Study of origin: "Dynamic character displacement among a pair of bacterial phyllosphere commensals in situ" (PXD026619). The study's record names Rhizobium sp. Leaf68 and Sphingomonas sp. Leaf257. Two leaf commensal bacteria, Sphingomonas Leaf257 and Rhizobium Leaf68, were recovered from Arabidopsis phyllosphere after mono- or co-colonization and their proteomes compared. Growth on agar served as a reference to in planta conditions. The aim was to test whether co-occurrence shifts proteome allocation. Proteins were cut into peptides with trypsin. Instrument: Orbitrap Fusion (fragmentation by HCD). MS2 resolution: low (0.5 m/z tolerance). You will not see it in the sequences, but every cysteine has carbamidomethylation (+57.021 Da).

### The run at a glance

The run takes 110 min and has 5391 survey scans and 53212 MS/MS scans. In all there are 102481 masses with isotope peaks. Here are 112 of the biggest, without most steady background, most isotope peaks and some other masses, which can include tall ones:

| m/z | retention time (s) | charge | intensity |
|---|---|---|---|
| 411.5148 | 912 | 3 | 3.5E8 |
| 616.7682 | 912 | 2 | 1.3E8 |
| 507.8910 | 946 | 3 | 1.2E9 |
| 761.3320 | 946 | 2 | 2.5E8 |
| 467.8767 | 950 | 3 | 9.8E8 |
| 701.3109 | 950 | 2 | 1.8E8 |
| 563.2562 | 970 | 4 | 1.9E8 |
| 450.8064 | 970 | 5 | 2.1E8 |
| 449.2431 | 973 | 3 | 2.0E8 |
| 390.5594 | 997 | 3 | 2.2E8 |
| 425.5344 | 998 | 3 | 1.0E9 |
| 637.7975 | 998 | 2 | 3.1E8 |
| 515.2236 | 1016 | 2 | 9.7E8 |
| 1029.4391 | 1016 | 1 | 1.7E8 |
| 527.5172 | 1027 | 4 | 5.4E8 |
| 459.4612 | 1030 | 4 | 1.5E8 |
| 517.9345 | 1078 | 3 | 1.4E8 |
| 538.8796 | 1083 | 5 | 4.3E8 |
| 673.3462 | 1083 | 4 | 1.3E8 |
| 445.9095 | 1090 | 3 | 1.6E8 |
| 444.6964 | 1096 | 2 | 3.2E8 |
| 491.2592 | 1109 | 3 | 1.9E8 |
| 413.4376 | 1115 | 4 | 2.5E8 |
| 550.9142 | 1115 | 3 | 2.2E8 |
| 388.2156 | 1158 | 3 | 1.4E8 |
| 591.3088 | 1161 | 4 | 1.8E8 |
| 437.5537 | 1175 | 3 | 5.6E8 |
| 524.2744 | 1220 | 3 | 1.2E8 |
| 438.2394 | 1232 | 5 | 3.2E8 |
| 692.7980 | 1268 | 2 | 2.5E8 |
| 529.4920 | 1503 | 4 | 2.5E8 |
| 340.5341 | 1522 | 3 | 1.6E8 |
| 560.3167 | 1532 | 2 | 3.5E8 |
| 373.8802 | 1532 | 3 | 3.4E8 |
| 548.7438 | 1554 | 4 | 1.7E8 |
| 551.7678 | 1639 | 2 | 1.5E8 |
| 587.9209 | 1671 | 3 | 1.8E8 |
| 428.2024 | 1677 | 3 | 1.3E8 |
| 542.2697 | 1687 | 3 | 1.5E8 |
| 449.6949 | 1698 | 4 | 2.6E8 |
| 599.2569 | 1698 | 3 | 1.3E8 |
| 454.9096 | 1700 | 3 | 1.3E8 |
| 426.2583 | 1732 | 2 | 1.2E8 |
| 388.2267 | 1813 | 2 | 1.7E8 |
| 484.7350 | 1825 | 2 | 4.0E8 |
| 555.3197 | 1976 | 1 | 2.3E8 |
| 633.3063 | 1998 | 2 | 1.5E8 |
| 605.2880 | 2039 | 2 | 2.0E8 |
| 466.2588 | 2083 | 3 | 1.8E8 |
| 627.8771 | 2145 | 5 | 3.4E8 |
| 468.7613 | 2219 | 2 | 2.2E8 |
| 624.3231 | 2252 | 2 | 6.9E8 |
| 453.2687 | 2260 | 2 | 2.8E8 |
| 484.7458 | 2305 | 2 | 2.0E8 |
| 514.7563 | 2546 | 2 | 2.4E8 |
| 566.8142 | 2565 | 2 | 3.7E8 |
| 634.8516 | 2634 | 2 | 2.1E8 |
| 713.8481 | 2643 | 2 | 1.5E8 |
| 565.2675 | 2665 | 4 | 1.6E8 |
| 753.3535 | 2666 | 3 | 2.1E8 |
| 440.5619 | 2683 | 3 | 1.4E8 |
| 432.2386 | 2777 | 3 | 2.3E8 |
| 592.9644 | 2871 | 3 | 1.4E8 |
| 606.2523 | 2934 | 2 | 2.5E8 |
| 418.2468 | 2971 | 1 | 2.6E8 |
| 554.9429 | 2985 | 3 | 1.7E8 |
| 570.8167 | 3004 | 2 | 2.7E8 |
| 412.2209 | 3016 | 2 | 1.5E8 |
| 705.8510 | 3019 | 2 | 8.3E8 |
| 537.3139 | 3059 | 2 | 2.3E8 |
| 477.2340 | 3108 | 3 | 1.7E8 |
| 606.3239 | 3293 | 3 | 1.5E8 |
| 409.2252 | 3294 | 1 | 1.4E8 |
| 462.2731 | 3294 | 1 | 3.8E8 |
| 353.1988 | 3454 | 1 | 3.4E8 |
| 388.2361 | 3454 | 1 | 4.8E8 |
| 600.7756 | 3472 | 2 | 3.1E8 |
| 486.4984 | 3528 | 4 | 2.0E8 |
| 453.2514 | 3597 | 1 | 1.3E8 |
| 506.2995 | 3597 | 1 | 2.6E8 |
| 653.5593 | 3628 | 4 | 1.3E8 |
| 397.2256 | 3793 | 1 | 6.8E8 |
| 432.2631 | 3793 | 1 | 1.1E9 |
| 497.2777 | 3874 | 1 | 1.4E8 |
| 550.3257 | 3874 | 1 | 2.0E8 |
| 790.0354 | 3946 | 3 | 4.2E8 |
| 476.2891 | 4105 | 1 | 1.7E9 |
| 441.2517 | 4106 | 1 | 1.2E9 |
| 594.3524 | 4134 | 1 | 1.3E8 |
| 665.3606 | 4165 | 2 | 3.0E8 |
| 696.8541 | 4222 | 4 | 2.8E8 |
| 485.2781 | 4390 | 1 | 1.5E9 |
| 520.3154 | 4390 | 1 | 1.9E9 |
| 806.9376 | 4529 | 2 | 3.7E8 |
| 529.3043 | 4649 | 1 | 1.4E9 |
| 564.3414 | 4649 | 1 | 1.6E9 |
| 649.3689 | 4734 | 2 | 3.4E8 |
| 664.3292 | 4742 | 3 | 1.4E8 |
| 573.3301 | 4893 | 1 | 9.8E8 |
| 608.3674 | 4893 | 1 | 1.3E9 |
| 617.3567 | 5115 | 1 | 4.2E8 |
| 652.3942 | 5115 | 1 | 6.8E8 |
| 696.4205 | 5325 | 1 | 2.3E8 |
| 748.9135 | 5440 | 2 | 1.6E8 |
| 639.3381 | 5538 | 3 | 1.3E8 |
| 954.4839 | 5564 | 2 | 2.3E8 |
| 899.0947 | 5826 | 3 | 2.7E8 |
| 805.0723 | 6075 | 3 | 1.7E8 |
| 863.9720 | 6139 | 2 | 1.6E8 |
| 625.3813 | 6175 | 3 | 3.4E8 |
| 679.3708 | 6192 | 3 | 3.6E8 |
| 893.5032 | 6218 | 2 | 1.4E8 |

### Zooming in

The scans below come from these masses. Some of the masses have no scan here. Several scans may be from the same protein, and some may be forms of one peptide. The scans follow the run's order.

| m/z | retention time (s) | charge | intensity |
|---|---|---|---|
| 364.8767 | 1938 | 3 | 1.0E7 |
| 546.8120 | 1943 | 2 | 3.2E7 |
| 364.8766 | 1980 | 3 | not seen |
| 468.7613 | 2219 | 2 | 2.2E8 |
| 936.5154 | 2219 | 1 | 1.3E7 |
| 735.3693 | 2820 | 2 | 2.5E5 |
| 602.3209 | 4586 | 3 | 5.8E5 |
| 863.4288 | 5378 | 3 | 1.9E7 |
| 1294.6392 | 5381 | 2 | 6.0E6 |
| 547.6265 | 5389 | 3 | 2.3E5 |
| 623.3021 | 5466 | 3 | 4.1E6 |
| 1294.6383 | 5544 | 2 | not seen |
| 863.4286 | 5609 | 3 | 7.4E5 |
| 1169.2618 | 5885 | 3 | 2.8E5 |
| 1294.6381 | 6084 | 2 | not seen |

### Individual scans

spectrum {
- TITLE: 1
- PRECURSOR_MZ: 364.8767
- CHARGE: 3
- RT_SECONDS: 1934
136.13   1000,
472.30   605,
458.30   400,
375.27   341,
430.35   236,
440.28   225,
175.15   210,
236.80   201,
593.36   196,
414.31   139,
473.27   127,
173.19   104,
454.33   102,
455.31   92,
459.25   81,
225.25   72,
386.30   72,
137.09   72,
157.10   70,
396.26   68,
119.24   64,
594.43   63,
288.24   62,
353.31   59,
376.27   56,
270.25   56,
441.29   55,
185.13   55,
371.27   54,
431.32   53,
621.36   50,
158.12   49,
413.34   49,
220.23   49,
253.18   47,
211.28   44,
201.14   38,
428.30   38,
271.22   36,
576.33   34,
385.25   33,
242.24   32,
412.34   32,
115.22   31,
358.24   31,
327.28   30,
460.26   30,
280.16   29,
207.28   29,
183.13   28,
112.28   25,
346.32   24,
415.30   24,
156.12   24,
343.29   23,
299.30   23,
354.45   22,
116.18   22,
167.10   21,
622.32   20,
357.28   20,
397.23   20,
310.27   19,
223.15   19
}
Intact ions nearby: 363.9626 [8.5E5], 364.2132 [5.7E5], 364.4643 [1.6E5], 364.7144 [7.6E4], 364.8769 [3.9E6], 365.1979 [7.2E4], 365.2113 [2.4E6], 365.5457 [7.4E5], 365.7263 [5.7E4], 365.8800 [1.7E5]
Peak assignments:
136.13  immonium Y
175.15  y1
236.80  y4²⁺
242.24  a2
253.18  b2-NH3
288.24  y2
343.29  a3
371.27  b3
375.27  y3
376.27  y3 isotope
430.35  a4
440.28  b4-H2O
454.33  y4-H2O
458.30  b4
459.25  b4 isotope
472.30  y4
473.27  y4 isotope
621.36  b5
622.32  b5 isotope
Leading candidate: RLTSYPSIR
Confidence: secure

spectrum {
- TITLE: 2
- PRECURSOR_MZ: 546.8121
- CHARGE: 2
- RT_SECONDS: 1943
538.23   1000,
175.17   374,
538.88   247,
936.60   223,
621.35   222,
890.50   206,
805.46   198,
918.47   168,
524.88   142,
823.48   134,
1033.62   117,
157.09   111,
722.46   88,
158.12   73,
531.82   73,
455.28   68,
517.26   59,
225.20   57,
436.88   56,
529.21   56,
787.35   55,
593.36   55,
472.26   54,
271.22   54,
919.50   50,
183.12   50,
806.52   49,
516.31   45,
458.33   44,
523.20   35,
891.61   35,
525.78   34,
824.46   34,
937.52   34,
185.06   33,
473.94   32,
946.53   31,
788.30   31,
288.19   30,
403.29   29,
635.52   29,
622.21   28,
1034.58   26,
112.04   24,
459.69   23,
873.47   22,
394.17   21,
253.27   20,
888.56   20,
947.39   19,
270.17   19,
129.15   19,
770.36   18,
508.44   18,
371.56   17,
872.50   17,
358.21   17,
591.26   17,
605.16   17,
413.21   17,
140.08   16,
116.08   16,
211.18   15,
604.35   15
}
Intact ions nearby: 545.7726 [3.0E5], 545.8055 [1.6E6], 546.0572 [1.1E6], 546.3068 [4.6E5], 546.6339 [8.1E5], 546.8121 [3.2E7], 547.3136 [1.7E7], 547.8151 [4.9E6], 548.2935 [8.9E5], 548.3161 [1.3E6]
Same neutral mass as scan 1, at another charge and at about the same time. Shared peaks include that scan's b4, b5, y1, y2 and y4.
Peak assignments:
129.15  a1
157.09  y1-H2O
175.17  y1
253.27  b2-NH3
271.22  y2-NH3
288.19  y2
455.28  y4-NH3
458.33  b4
472.26  y4
538.23  precursor-H2O²⁺
593.36  a5
604.35  b5-NH3
621.35  b5
622.21  b5 isotope
635.52  y5
722.46  y6
805.46  b7
823.48  y7
824.46  y7 isotope
890.50  a8
918.47  b8
936.60  y8
937.52  y8 isotope
Leading candidate: RLTSYPSIR
Confidence: secure

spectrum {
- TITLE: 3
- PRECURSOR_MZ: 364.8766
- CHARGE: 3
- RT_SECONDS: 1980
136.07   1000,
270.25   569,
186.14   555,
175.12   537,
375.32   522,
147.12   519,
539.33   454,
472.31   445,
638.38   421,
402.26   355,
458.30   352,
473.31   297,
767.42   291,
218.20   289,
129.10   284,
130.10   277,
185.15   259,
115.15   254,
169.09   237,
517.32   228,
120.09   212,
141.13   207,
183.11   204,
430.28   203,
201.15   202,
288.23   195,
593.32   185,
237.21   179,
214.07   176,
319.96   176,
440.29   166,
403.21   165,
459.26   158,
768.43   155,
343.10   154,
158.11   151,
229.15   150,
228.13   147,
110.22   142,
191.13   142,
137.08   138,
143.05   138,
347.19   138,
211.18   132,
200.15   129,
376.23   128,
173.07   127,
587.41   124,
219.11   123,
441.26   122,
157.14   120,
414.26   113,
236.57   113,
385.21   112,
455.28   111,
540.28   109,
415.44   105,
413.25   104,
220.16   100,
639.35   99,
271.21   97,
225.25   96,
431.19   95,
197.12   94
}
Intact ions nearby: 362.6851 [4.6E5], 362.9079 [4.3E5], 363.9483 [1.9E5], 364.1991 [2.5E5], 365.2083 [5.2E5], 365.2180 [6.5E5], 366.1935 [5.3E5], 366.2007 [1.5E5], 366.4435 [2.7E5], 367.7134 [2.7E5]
The same precursor as scan 1. Shared peaks include scan 1's b4, y1, y2, y3 and y4.
Peak assignments:
129.10  a1
136.07  immonium Y
157.14  y1-H2O
158.11  y1-NH3
175.12  y1
186.14  b3²⁺
270.25  b2
288.23  y2
375.32  y3
376.23  y3 isotope
440.29  b4-H2O
458.30  b4
472.31  y4
Leading candidate: RLTSYPSIR
Confidence: secure

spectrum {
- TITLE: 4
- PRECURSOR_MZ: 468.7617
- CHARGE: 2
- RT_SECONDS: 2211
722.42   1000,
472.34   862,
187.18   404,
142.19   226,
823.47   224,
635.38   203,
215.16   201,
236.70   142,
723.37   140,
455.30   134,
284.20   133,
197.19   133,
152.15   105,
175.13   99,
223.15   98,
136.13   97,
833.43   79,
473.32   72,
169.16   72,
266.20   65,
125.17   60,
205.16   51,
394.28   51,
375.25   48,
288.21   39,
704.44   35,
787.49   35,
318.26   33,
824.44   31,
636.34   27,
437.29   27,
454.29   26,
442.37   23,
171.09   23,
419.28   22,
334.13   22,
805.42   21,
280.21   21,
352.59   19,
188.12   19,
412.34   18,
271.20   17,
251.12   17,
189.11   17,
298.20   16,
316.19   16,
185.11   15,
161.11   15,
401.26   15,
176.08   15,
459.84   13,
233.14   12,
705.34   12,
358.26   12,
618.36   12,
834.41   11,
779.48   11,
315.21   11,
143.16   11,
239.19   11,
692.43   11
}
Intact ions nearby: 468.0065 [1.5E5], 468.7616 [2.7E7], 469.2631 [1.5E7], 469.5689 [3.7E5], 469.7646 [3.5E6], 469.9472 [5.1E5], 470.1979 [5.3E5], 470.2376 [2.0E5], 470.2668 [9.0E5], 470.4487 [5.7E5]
Compared with scan 3, this peptide measures about 156.10 Da lighter. Shared peaks include scan 3's y1, y2, y3 and y4.
Peak assignments:
136.13  immonium Y
175.13  y1
187.18  a2
197.19  b2-H2O
215.16  b2
236.70  y4²⁺
284.20  b3-H2O
288.21  y2
318.26  y5²⁺
375.25  y3
437.29  a4
454.29  y4-H2O
455.30  y4-NH3
472.34  y4
473.32  y4 isotope
635.38  y5
636.34  y5 isotope
704.44  y6-H2O
722.42  y6
723.37  y6 isotope
805.42  y7-H2O
823.47  y7
824.44  y7 isotope
Leading candidate: LTSYPSIR
Confidence: secure

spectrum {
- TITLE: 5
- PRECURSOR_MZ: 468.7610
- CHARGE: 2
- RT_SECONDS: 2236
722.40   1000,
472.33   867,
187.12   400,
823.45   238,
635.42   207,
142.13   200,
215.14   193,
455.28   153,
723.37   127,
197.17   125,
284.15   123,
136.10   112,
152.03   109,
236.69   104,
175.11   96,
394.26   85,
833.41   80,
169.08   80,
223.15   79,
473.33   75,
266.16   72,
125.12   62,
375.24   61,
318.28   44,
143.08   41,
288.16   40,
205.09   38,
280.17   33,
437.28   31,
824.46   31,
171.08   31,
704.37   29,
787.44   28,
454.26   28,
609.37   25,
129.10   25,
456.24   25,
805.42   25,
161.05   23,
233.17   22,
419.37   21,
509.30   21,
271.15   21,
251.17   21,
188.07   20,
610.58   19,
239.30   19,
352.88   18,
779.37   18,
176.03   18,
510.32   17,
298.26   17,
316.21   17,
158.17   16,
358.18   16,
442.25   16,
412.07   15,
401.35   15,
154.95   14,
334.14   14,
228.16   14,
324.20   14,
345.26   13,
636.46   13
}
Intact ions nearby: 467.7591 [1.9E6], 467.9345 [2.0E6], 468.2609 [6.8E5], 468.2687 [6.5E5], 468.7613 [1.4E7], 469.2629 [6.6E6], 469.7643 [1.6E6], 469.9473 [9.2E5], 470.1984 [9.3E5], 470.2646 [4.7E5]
Same precursor as scan 4 and at about the same time. Shared peaks include that scan's y2, y3, y4, y4²⁺, y5, y5²⁺, y6 and y7.
Peak assignments:
136.10  immonium Y
175.11  y1
187.12  a2
197.17  b2-H2O
215.14  b2
236.69  y4²⁺
271.15  y2-NH3
284.15  b3-H2O
288.16  y2
318.28  y5²⁺
375.24  y3
437.28  a4
454.26  y4-H2O
455.28  y4-NH3
456.24  y4-NH3 isotope
472.33  y4
473.33  y4 isotope
635.42  y5
636.46  y5 isotope
704.37  y6-H2O
722.40  y6
723.37  y6 isotope
805.42  y7-H2O
823.45  y7
824.46  y7 isotope
Leading candidate: LTSYPSIR
Confidence: secure

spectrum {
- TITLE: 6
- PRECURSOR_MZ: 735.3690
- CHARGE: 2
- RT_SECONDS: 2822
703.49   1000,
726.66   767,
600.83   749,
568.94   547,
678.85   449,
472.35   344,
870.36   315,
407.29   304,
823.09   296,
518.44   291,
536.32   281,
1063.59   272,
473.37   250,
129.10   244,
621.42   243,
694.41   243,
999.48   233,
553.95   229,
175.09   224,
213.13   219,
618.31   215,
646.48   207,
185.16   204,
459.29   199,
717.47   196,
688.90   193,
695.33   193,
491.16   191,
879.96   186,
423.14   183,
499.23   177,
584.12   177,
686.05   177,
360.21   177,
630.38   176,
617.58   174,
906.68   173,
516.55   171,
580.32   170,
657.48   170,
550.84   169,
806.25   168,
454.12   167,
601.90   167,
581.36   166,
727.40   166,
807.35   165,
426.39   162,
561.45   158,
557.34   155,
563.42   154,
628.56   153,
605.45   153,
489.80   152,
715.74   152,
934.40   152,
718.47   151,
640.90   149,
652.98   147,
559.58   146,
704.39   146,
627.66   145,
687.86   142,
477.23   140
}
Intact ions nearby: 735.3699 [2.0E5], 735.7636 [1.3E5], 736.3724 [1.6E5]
Peak assignments: no ion series assigned
Leading candidate: unidentified

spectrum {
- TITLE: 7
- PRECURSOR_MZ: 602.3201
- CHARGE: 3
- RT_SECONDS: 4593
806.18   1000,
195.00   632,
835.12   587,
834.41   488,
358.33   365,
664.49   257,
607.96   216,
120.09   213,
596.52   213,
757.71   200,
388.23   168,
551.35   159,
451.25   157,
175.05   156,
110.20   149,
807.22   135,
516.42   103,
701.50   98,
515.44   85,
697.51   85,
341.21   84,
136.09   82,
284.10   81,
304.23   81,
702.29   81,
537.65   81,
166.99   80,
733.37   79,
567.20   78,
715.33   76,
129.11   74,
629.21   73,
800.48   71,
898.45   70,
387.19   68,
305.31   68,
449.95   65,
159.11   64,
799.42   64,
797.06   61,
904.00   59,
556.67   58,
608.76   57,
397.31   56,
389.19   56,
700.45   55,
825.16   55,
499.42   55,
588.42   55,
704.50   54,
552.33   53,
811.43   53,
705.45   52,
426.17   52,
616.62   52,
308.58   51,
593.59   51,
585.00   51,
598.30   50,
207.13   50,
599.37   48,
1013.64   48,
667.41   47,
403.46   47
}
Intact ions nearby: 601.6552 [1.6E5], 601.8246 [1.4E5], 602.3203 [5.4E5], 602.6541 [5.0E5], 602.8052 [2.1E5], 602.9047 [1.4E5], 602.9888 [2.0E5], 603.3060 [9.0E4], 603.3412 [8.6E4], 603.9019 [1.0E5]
Peak assignments:
159.11  immonium W
166.99  a2
175.05  y1
195.00  b2
358.33  y6²⁺
388.23  y3
389.19  y3 isotope
451.25  y8²⁺
551.35  y10²⁺
596.52  precursor-H2O³⁺
598.30  y5-H2O
607.96  y11²⁺
664.49  y12²⁺
704.50  b6
715.33  y6
757.71  y13²⁺
806.18  y14²⁺
834.41  y15²⁺
Leading candidate: HGPWLLAEADVIDGRR
Confidence: secure

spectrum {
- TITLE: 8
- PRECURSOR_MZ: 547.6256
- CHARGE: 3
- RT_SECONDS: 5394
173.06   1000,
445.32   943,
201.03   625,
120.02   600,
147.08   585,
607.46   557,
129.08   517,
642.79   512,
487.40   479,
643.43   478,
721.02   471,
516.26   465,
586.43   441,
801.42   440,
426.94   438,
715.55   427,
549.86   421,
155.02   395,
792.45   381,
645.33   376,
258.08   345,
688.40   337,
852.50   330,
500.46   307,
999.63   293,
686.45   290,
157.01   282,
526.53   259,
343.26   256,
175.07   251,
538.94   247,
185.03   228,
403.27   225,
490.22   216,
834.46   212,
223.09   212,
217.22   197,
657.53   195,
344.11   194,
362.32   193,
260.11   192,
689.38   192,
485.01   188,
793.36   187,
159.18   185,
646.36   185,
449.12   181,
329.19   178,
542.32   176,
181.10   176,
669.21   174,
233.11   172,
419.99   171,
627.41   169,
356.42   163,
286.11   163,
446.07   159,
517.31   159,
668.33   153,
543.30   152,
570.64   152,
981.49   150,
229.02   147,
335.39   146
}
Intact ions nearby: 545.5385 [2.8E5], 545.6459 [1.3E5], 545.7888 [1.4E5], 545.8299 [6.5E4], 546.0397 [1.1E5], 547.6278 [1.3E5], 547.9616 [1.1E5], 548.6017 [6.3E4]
Peak assignments:
120.02  immonium F
129.08  y1-H2O
147.08  y1
173.06  a2
201.03  b2
258.08  b3
260.11  y2
329.19  a4
426.94  y8²⁺
487.40  y5
500.46  y9²⁺
549.86  y10²⁺
607.46  y11²⁺
642.79  y12²⁺
715.55  y7
721.02  y14²⁺
852.50  y8
999.63  y9
Leading candidate: AEGVADVFHLDGGILK
Confidence: secure

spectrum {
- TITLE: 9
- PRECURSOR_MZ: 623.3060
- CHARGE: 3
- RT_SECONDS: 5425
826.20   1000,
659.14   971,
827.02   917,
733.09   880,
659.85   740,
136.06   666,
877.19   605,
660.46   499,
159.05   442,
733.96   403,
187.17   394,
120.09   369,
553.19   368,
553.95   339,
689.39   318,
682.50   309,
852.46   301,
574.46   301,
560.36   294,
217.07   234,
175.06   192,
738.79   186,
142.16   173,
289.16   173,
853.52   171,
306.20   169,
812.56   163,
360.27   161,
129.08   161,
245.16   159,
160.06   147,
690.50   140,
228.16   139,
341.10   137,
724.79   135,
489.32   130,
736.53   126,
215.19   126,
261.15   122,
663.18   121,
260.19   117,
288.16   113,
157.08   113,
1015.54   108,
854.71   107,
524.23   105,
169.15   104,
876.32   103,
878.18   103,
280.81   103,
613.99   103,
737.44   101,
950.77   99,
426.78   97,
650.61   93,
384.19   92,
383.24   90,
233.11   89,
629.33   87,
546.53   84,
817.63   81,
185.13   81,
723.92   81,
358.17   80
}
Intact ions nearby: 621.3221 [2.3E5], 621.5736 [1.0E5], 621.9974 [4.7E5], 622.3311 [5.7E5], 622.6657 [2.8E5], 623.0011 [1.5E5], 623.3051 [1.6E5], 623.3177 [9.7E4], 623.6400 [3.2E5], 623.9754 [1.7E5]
Peak assignments:
120.09  immonium F
136.06  immonium Y
175.06  y1
217.07  a2
245.16  b2
280.81  y5²⁺
360.27  y3
426.78  y7²⁺
489.32  y4
560.36  y5
574.46  y14³⁺
682.50  y11²⁺
689.39  y6
738.79  y12²⁺
812.56  y13²⁺
852.46  y7
1015.54  y8
Leading candidate: FPFLFNSYYEAEGKR
Confidence: secure

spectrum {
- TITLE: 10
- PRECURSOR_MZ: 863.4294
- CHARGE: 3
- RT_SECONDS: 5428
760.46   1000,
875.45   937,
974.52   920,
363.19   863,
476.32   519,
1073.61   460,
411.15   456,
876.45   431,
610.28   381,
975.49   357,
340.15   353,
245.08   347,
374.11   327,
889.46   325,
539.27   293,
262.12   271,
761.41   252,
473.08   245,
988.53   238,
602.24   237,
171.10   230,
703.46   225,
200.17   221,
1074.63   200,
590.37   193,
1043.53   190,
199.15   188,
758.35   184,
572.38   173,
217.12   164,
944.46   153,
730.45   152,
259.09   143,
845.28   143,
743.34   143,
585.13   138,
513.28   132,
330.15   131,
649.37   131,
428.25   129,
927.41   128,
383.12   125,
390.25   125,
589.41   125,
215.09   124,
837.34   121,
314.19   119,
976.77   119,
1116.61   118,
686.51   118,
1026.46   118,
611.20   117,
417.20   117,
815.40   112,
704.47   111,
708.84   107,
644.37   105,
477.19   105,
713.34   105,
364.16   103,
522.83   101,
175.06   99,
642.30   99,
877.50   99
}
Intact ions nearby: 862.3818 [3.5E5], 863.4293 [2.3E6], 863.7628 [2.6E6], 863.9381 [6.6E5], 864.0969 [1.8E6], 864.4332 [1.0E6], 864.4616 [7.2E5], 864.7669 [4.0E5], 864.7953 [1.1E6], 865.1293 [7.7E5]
Peak assignments:
175.06  y1
199.15  b2-H2O
217.12  b2
245.08  y2-NH3
262.12  y2
330.15  b3
363.19  y3
364.16  y3 isotope
417.20  b4
476.32  y4
477.19  y4 isotope
589.41  y5
602.24  b6
642.30  b7-NH3 or y12-H2O²⁺
644.37  b13²⁺
703.46  y6
704.47  y6 isotope
708.84  b14²⁺
713.34  b8-NH3
730.45  b8
758.35  b15²⁺
760.46  y7
761.41  y7 isotope
845.28  b9
875.45  y8
876.45  y8 isotope
927.41  b10-NH3
944.46  b10
974.52  y9
975.49  y9 isotope
1026.46  b11-NH3
1043.53  b11
1073.61  y10
1074.63  y10 isotope
Leading candidate: TDLSNAGADVVDEEVVVDGNLITSR
Confidence: secure

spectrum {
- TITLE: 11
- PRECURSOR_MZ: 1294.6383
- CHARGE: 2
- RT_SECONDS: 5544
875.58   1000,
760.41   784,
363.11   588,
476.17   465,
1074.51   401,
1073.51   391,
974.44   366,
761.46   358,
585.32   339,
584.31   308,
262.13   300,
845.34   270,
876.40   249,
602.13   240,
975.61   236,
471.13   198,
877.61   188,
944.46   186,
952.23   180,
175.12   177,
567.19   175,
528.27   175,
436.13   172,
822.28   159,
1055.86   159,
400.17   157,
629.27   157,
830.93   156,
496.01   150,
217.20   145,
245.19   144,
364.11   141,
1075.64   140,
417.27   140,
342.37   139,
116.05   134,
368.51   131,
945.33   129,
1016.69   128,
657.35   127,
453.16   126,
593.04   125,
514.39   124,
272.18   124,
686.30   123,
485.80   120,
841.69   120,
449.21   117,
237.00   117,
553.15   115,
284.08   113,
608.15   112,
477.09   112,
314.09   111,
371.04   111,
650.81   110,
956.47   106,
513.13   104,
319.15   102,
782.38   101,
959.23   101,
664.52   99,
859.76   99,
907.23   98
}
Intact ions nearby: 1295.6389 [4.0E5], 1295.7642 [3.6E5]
Same neutral mass as scan 10, in a different charge state, but 2 min later. Shared peaks include that scan's y1, y2, y3, y4, y7, y8, y9 and y10.
Peak assignments:
175.12  y1
217.20  b2
245.19  y2-NH3
262.13  y2
363.11  y3
364.11  y3 isotope
417.27  b4
476.17  y4
477.09  y4 isotope
513.13  b5-H2O
584.31  b6-H2O
585.32  b6-NH3
602.13  b6
686.30  y6-NH3
760.41  y7
761.46  y7 isotope
845.34  b9
875.58  y8
876.40  y8 isotope
944.46  b10
945.33  b10 isotope
956.47  y9-H2O or y18-H2O²⁺
974.44  y9
975.61  y9 isotope
1073.51  y10
Leading candidate: TDLSNAGADVVDEEVVVDGNLITSR
Confidence: secure

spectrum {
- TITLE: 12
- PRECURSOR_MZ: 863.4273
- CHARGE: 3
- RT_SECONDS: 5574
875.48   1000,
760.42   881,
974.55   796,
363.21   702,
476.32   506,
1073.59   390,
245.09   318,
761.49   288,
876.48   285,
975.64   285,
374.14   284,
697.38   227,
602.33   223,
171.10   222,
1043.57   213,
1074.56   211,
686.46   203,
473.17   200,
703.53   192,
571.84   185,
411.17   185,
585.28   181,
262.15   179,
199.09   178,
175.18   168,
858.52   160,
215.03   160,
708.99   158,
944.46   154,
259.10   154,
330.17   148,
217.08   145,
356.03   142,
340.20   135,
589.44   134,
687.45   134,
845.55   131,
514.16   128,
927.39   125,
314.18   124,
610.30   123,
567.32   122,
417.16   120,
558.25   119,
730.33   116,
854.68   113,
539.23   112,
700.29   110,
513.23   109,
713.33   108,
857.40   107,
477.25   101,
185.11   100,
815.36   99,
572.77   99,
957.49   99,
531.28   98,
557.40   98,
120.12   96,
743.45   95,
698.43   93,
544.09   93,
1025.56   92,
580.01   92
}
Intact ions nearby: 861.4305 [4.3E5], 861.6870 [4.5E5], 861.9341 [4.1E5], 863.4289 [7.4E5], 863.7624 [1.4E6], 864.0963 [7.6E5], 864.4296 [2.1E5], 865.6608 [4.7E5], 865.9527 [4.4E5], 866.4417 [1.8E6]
The same neutral mass as scan 11, in a different charge state and at about the same time. Recurring here: that scan's y1, y2, y3, y4, y7, y8, y9 and y10.
Peak assignments:
175.18  y1
199.09  b2-H2O
217.08  b2
262.15  y2
330.17  b3
363.21  y3
417.16  b4
476.32  y4
477.25  y4 isotope
513.23  b5-H2O
531.28  b5
580.01  b12²⁺
585.28  b6-NH3
589.44  y5
602.33  b6
703.53  y6
708.99  b14²⁺
713.33  b8-NH3
730.33  b8
743.45  y7-NH3
760.42  y7
761.49  y7 isotope
875.48  y8
876.48  y8 isotope
927.39  b10-NH3
944.46  b10
957.49  y9-NH3
974.55  y9
975.64  y9 isotope
1025.56  b11-H2O
1043.57  b11
1073.59  y10
1074.56  y10 isotope
Leading candidate: TDLSNAGADVVDEEVVVDGNLITSR
Confidence: secure

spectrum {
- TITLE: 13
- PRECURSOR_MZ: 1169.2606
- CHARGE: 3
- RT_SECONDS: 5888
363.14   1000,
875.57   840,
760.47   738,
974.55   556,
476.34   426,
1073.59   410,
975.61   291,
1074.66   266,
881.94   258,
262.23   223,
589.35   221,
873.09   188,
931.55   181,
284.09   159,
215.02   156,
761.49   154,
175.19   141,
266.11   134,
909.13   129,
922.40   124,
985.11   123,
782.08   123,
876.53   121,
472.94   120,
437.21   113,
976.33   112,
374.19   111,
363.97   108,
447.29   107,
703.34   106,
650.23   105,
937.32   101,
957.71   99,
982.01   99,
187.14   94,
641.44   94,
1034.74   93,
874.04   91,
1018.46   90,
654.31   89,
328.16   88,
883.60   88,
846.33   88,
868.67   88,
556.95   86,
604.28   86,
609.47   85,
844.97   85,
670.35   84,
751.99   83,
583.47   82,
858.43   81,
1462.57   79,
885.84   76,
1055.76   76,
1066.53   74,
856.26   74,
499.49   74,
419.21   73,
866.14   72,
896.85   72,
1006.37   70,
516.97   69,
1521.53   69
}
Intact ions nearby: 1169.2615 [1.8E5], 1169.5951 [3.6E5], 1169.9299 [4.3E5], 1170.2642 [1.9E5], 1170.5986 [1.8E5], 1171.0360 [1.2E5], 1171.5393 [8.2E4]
Against scan 10, this peptide measures about 917.49 Da heavier. Shared peaks include scan 10's y3, y4, y5, y6, y7, y8, y9 and y10.
Peak assignments:
175.19  y1
187.14  a2
215.02  b2
262.23  y2
363.14  y3
363.97  y3 isotope
447.29  b4-H2O
476.34  y4
589.35  y5
703.34  y6
760.47  y7
761.49  y7 isotope
858.43  y8-NH3
875.57  y8
876.53  y8 isotope
881.94  b17²⁺
931.55  b18²⁺
974.55  y9
975.61  y9 isotope
985.11  y19-H2O²⁺
1055.76  y10-H2O
1073.59  y10
1074.66  y10 isotope
1521.53  y29²⁺
Leading candidate: LTSYPSIRTDLSNAGADVVDEEVVVDGNLITSR
Confidence: probable

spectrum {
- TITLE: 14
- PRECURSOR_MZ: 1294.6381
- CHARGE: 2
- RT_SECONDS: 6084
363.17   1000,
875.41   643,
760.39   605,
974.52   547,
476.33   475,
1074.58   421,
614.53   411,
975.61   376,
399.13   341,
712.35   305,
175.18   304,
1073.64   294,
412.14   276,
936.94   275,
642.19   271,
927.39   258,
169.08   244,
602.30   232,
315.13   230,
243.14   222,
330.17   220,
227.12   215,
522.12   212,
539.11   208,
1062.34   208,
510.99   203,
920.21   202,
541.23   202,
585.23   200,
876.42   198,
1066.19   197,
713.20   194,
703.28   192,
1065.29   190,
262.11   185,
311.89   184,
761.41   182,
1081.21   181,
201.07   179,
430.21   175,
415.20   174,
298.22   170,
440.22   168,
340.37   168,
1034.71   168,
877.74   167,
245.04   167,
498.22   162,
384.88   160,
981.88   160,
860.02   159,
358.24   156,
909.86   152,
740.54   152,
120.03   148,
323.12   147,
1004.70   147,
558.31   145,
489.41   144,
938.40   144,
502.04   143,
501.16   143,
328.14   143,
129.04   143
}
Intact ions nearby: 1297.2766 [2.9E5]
Same precursor as scan 11, but 9 min later. Shared peaks include scan 11's y1, y2, y3, y4, y7, y8, y9 and y10.
Peak assignments:
175.18  y1
262.11  y2
330.17  b3
363.17  y3
399.13  b4-H2O
476.33  y4
585.23  b6-NH3
602.30  b6
642.19  b7-NH3
703.28  y6
712.35  b8-H2O
760.39  y7
761.41  y7 isotope
875.41  y8
876.42  y8 isotope
927.39  b10-NH3
974.52  y9
975.61  y9 isotope
1073.64  y10
Leading candidate: TDLSNAGADVVDEEVVVDGNLITSR
Confidence: probable

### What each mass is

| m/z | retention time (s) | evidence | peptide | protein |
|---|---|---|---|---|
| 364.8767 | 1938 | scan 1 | RLTSYPSIR | Type 1 glutamine amidotransferase (A0ABU5LUH5) |
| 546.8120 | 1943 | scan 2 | RLTSYPSIR | Type 1 glutamine amidotransferase (A0ABU5LUH5) |
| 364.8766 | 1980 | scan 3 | RLTSYPSIR | Type 1 glutamine amidotransferase (A0ABU5LUH5) |
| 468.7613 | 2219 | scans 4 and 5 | LTSYPSIR | Type 1 glutamine amidotransferase (A0ABU5LUH5) |
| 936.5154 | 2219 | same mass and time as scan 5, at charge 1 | LTSYPSIR | Type 1 glutamine amidotransferase (A0ABU5LUH5) |
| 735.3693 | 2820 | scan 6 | no label | - |
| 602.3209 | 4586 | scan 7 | HGPWLLAEADVIDGRR | Type 1 glutamine amidotransferase (A0ABU5LUH5) |
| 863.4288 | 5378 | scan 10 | TDLSNAGADVVDEEVVVDGNLITSR | Type 1 glutamine amidotransferase (A0ABU5LUH5) |
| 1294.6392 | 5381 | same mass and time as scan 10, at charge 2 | TDLSNAGADVVDEEVVVDGNLITSR | Type 1 glutamine amidotransferase (A0ABU5LUH5) |
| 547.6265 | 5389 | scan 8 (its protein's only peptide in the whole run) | AEGVADVFHLDGGILK | trhO (rests on one peptide) |
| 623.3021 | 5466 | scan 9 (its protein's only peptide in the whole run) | FPFLFNSYYEAEGKR | Sulfatase maturase (A0A147IWZ4) (rests on one peptide) |
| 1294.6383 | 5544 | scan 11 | TDLSNAGADVVDEEVVVDGNLITSR | Type 1 glutamine amidotransferase (A0ABU5LUH5) |
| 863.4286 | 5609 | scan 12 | TDLSNAGADVVDEEVVVDGNLITSR | Type 1 glutamine amidotransferase (A0ABU5LUH5) |
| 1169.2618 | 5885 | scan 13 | LTSYPSIRTDLSNAGADVVDEEVVVDGNLITSR | Type 1 glutamine amidotransferase (A0ABU5LUH5) |
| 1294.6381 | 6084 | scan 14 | TDLSNAGADVVDEEVVVDGNLITSR | Type 1 glutamine amidotransferase (A0ABU5LUH5) |

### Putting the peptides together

- Scans 1, 2, 3, 4, 5, 7, 10, 11, 12, 13 and 14: 5 peptides of Type 1 glutamine amidotransferase (N4G62_15135, A0ABU5LUH5, Sphingomonas sanguinis). These scans cover residues 103-151 of its 180 residues.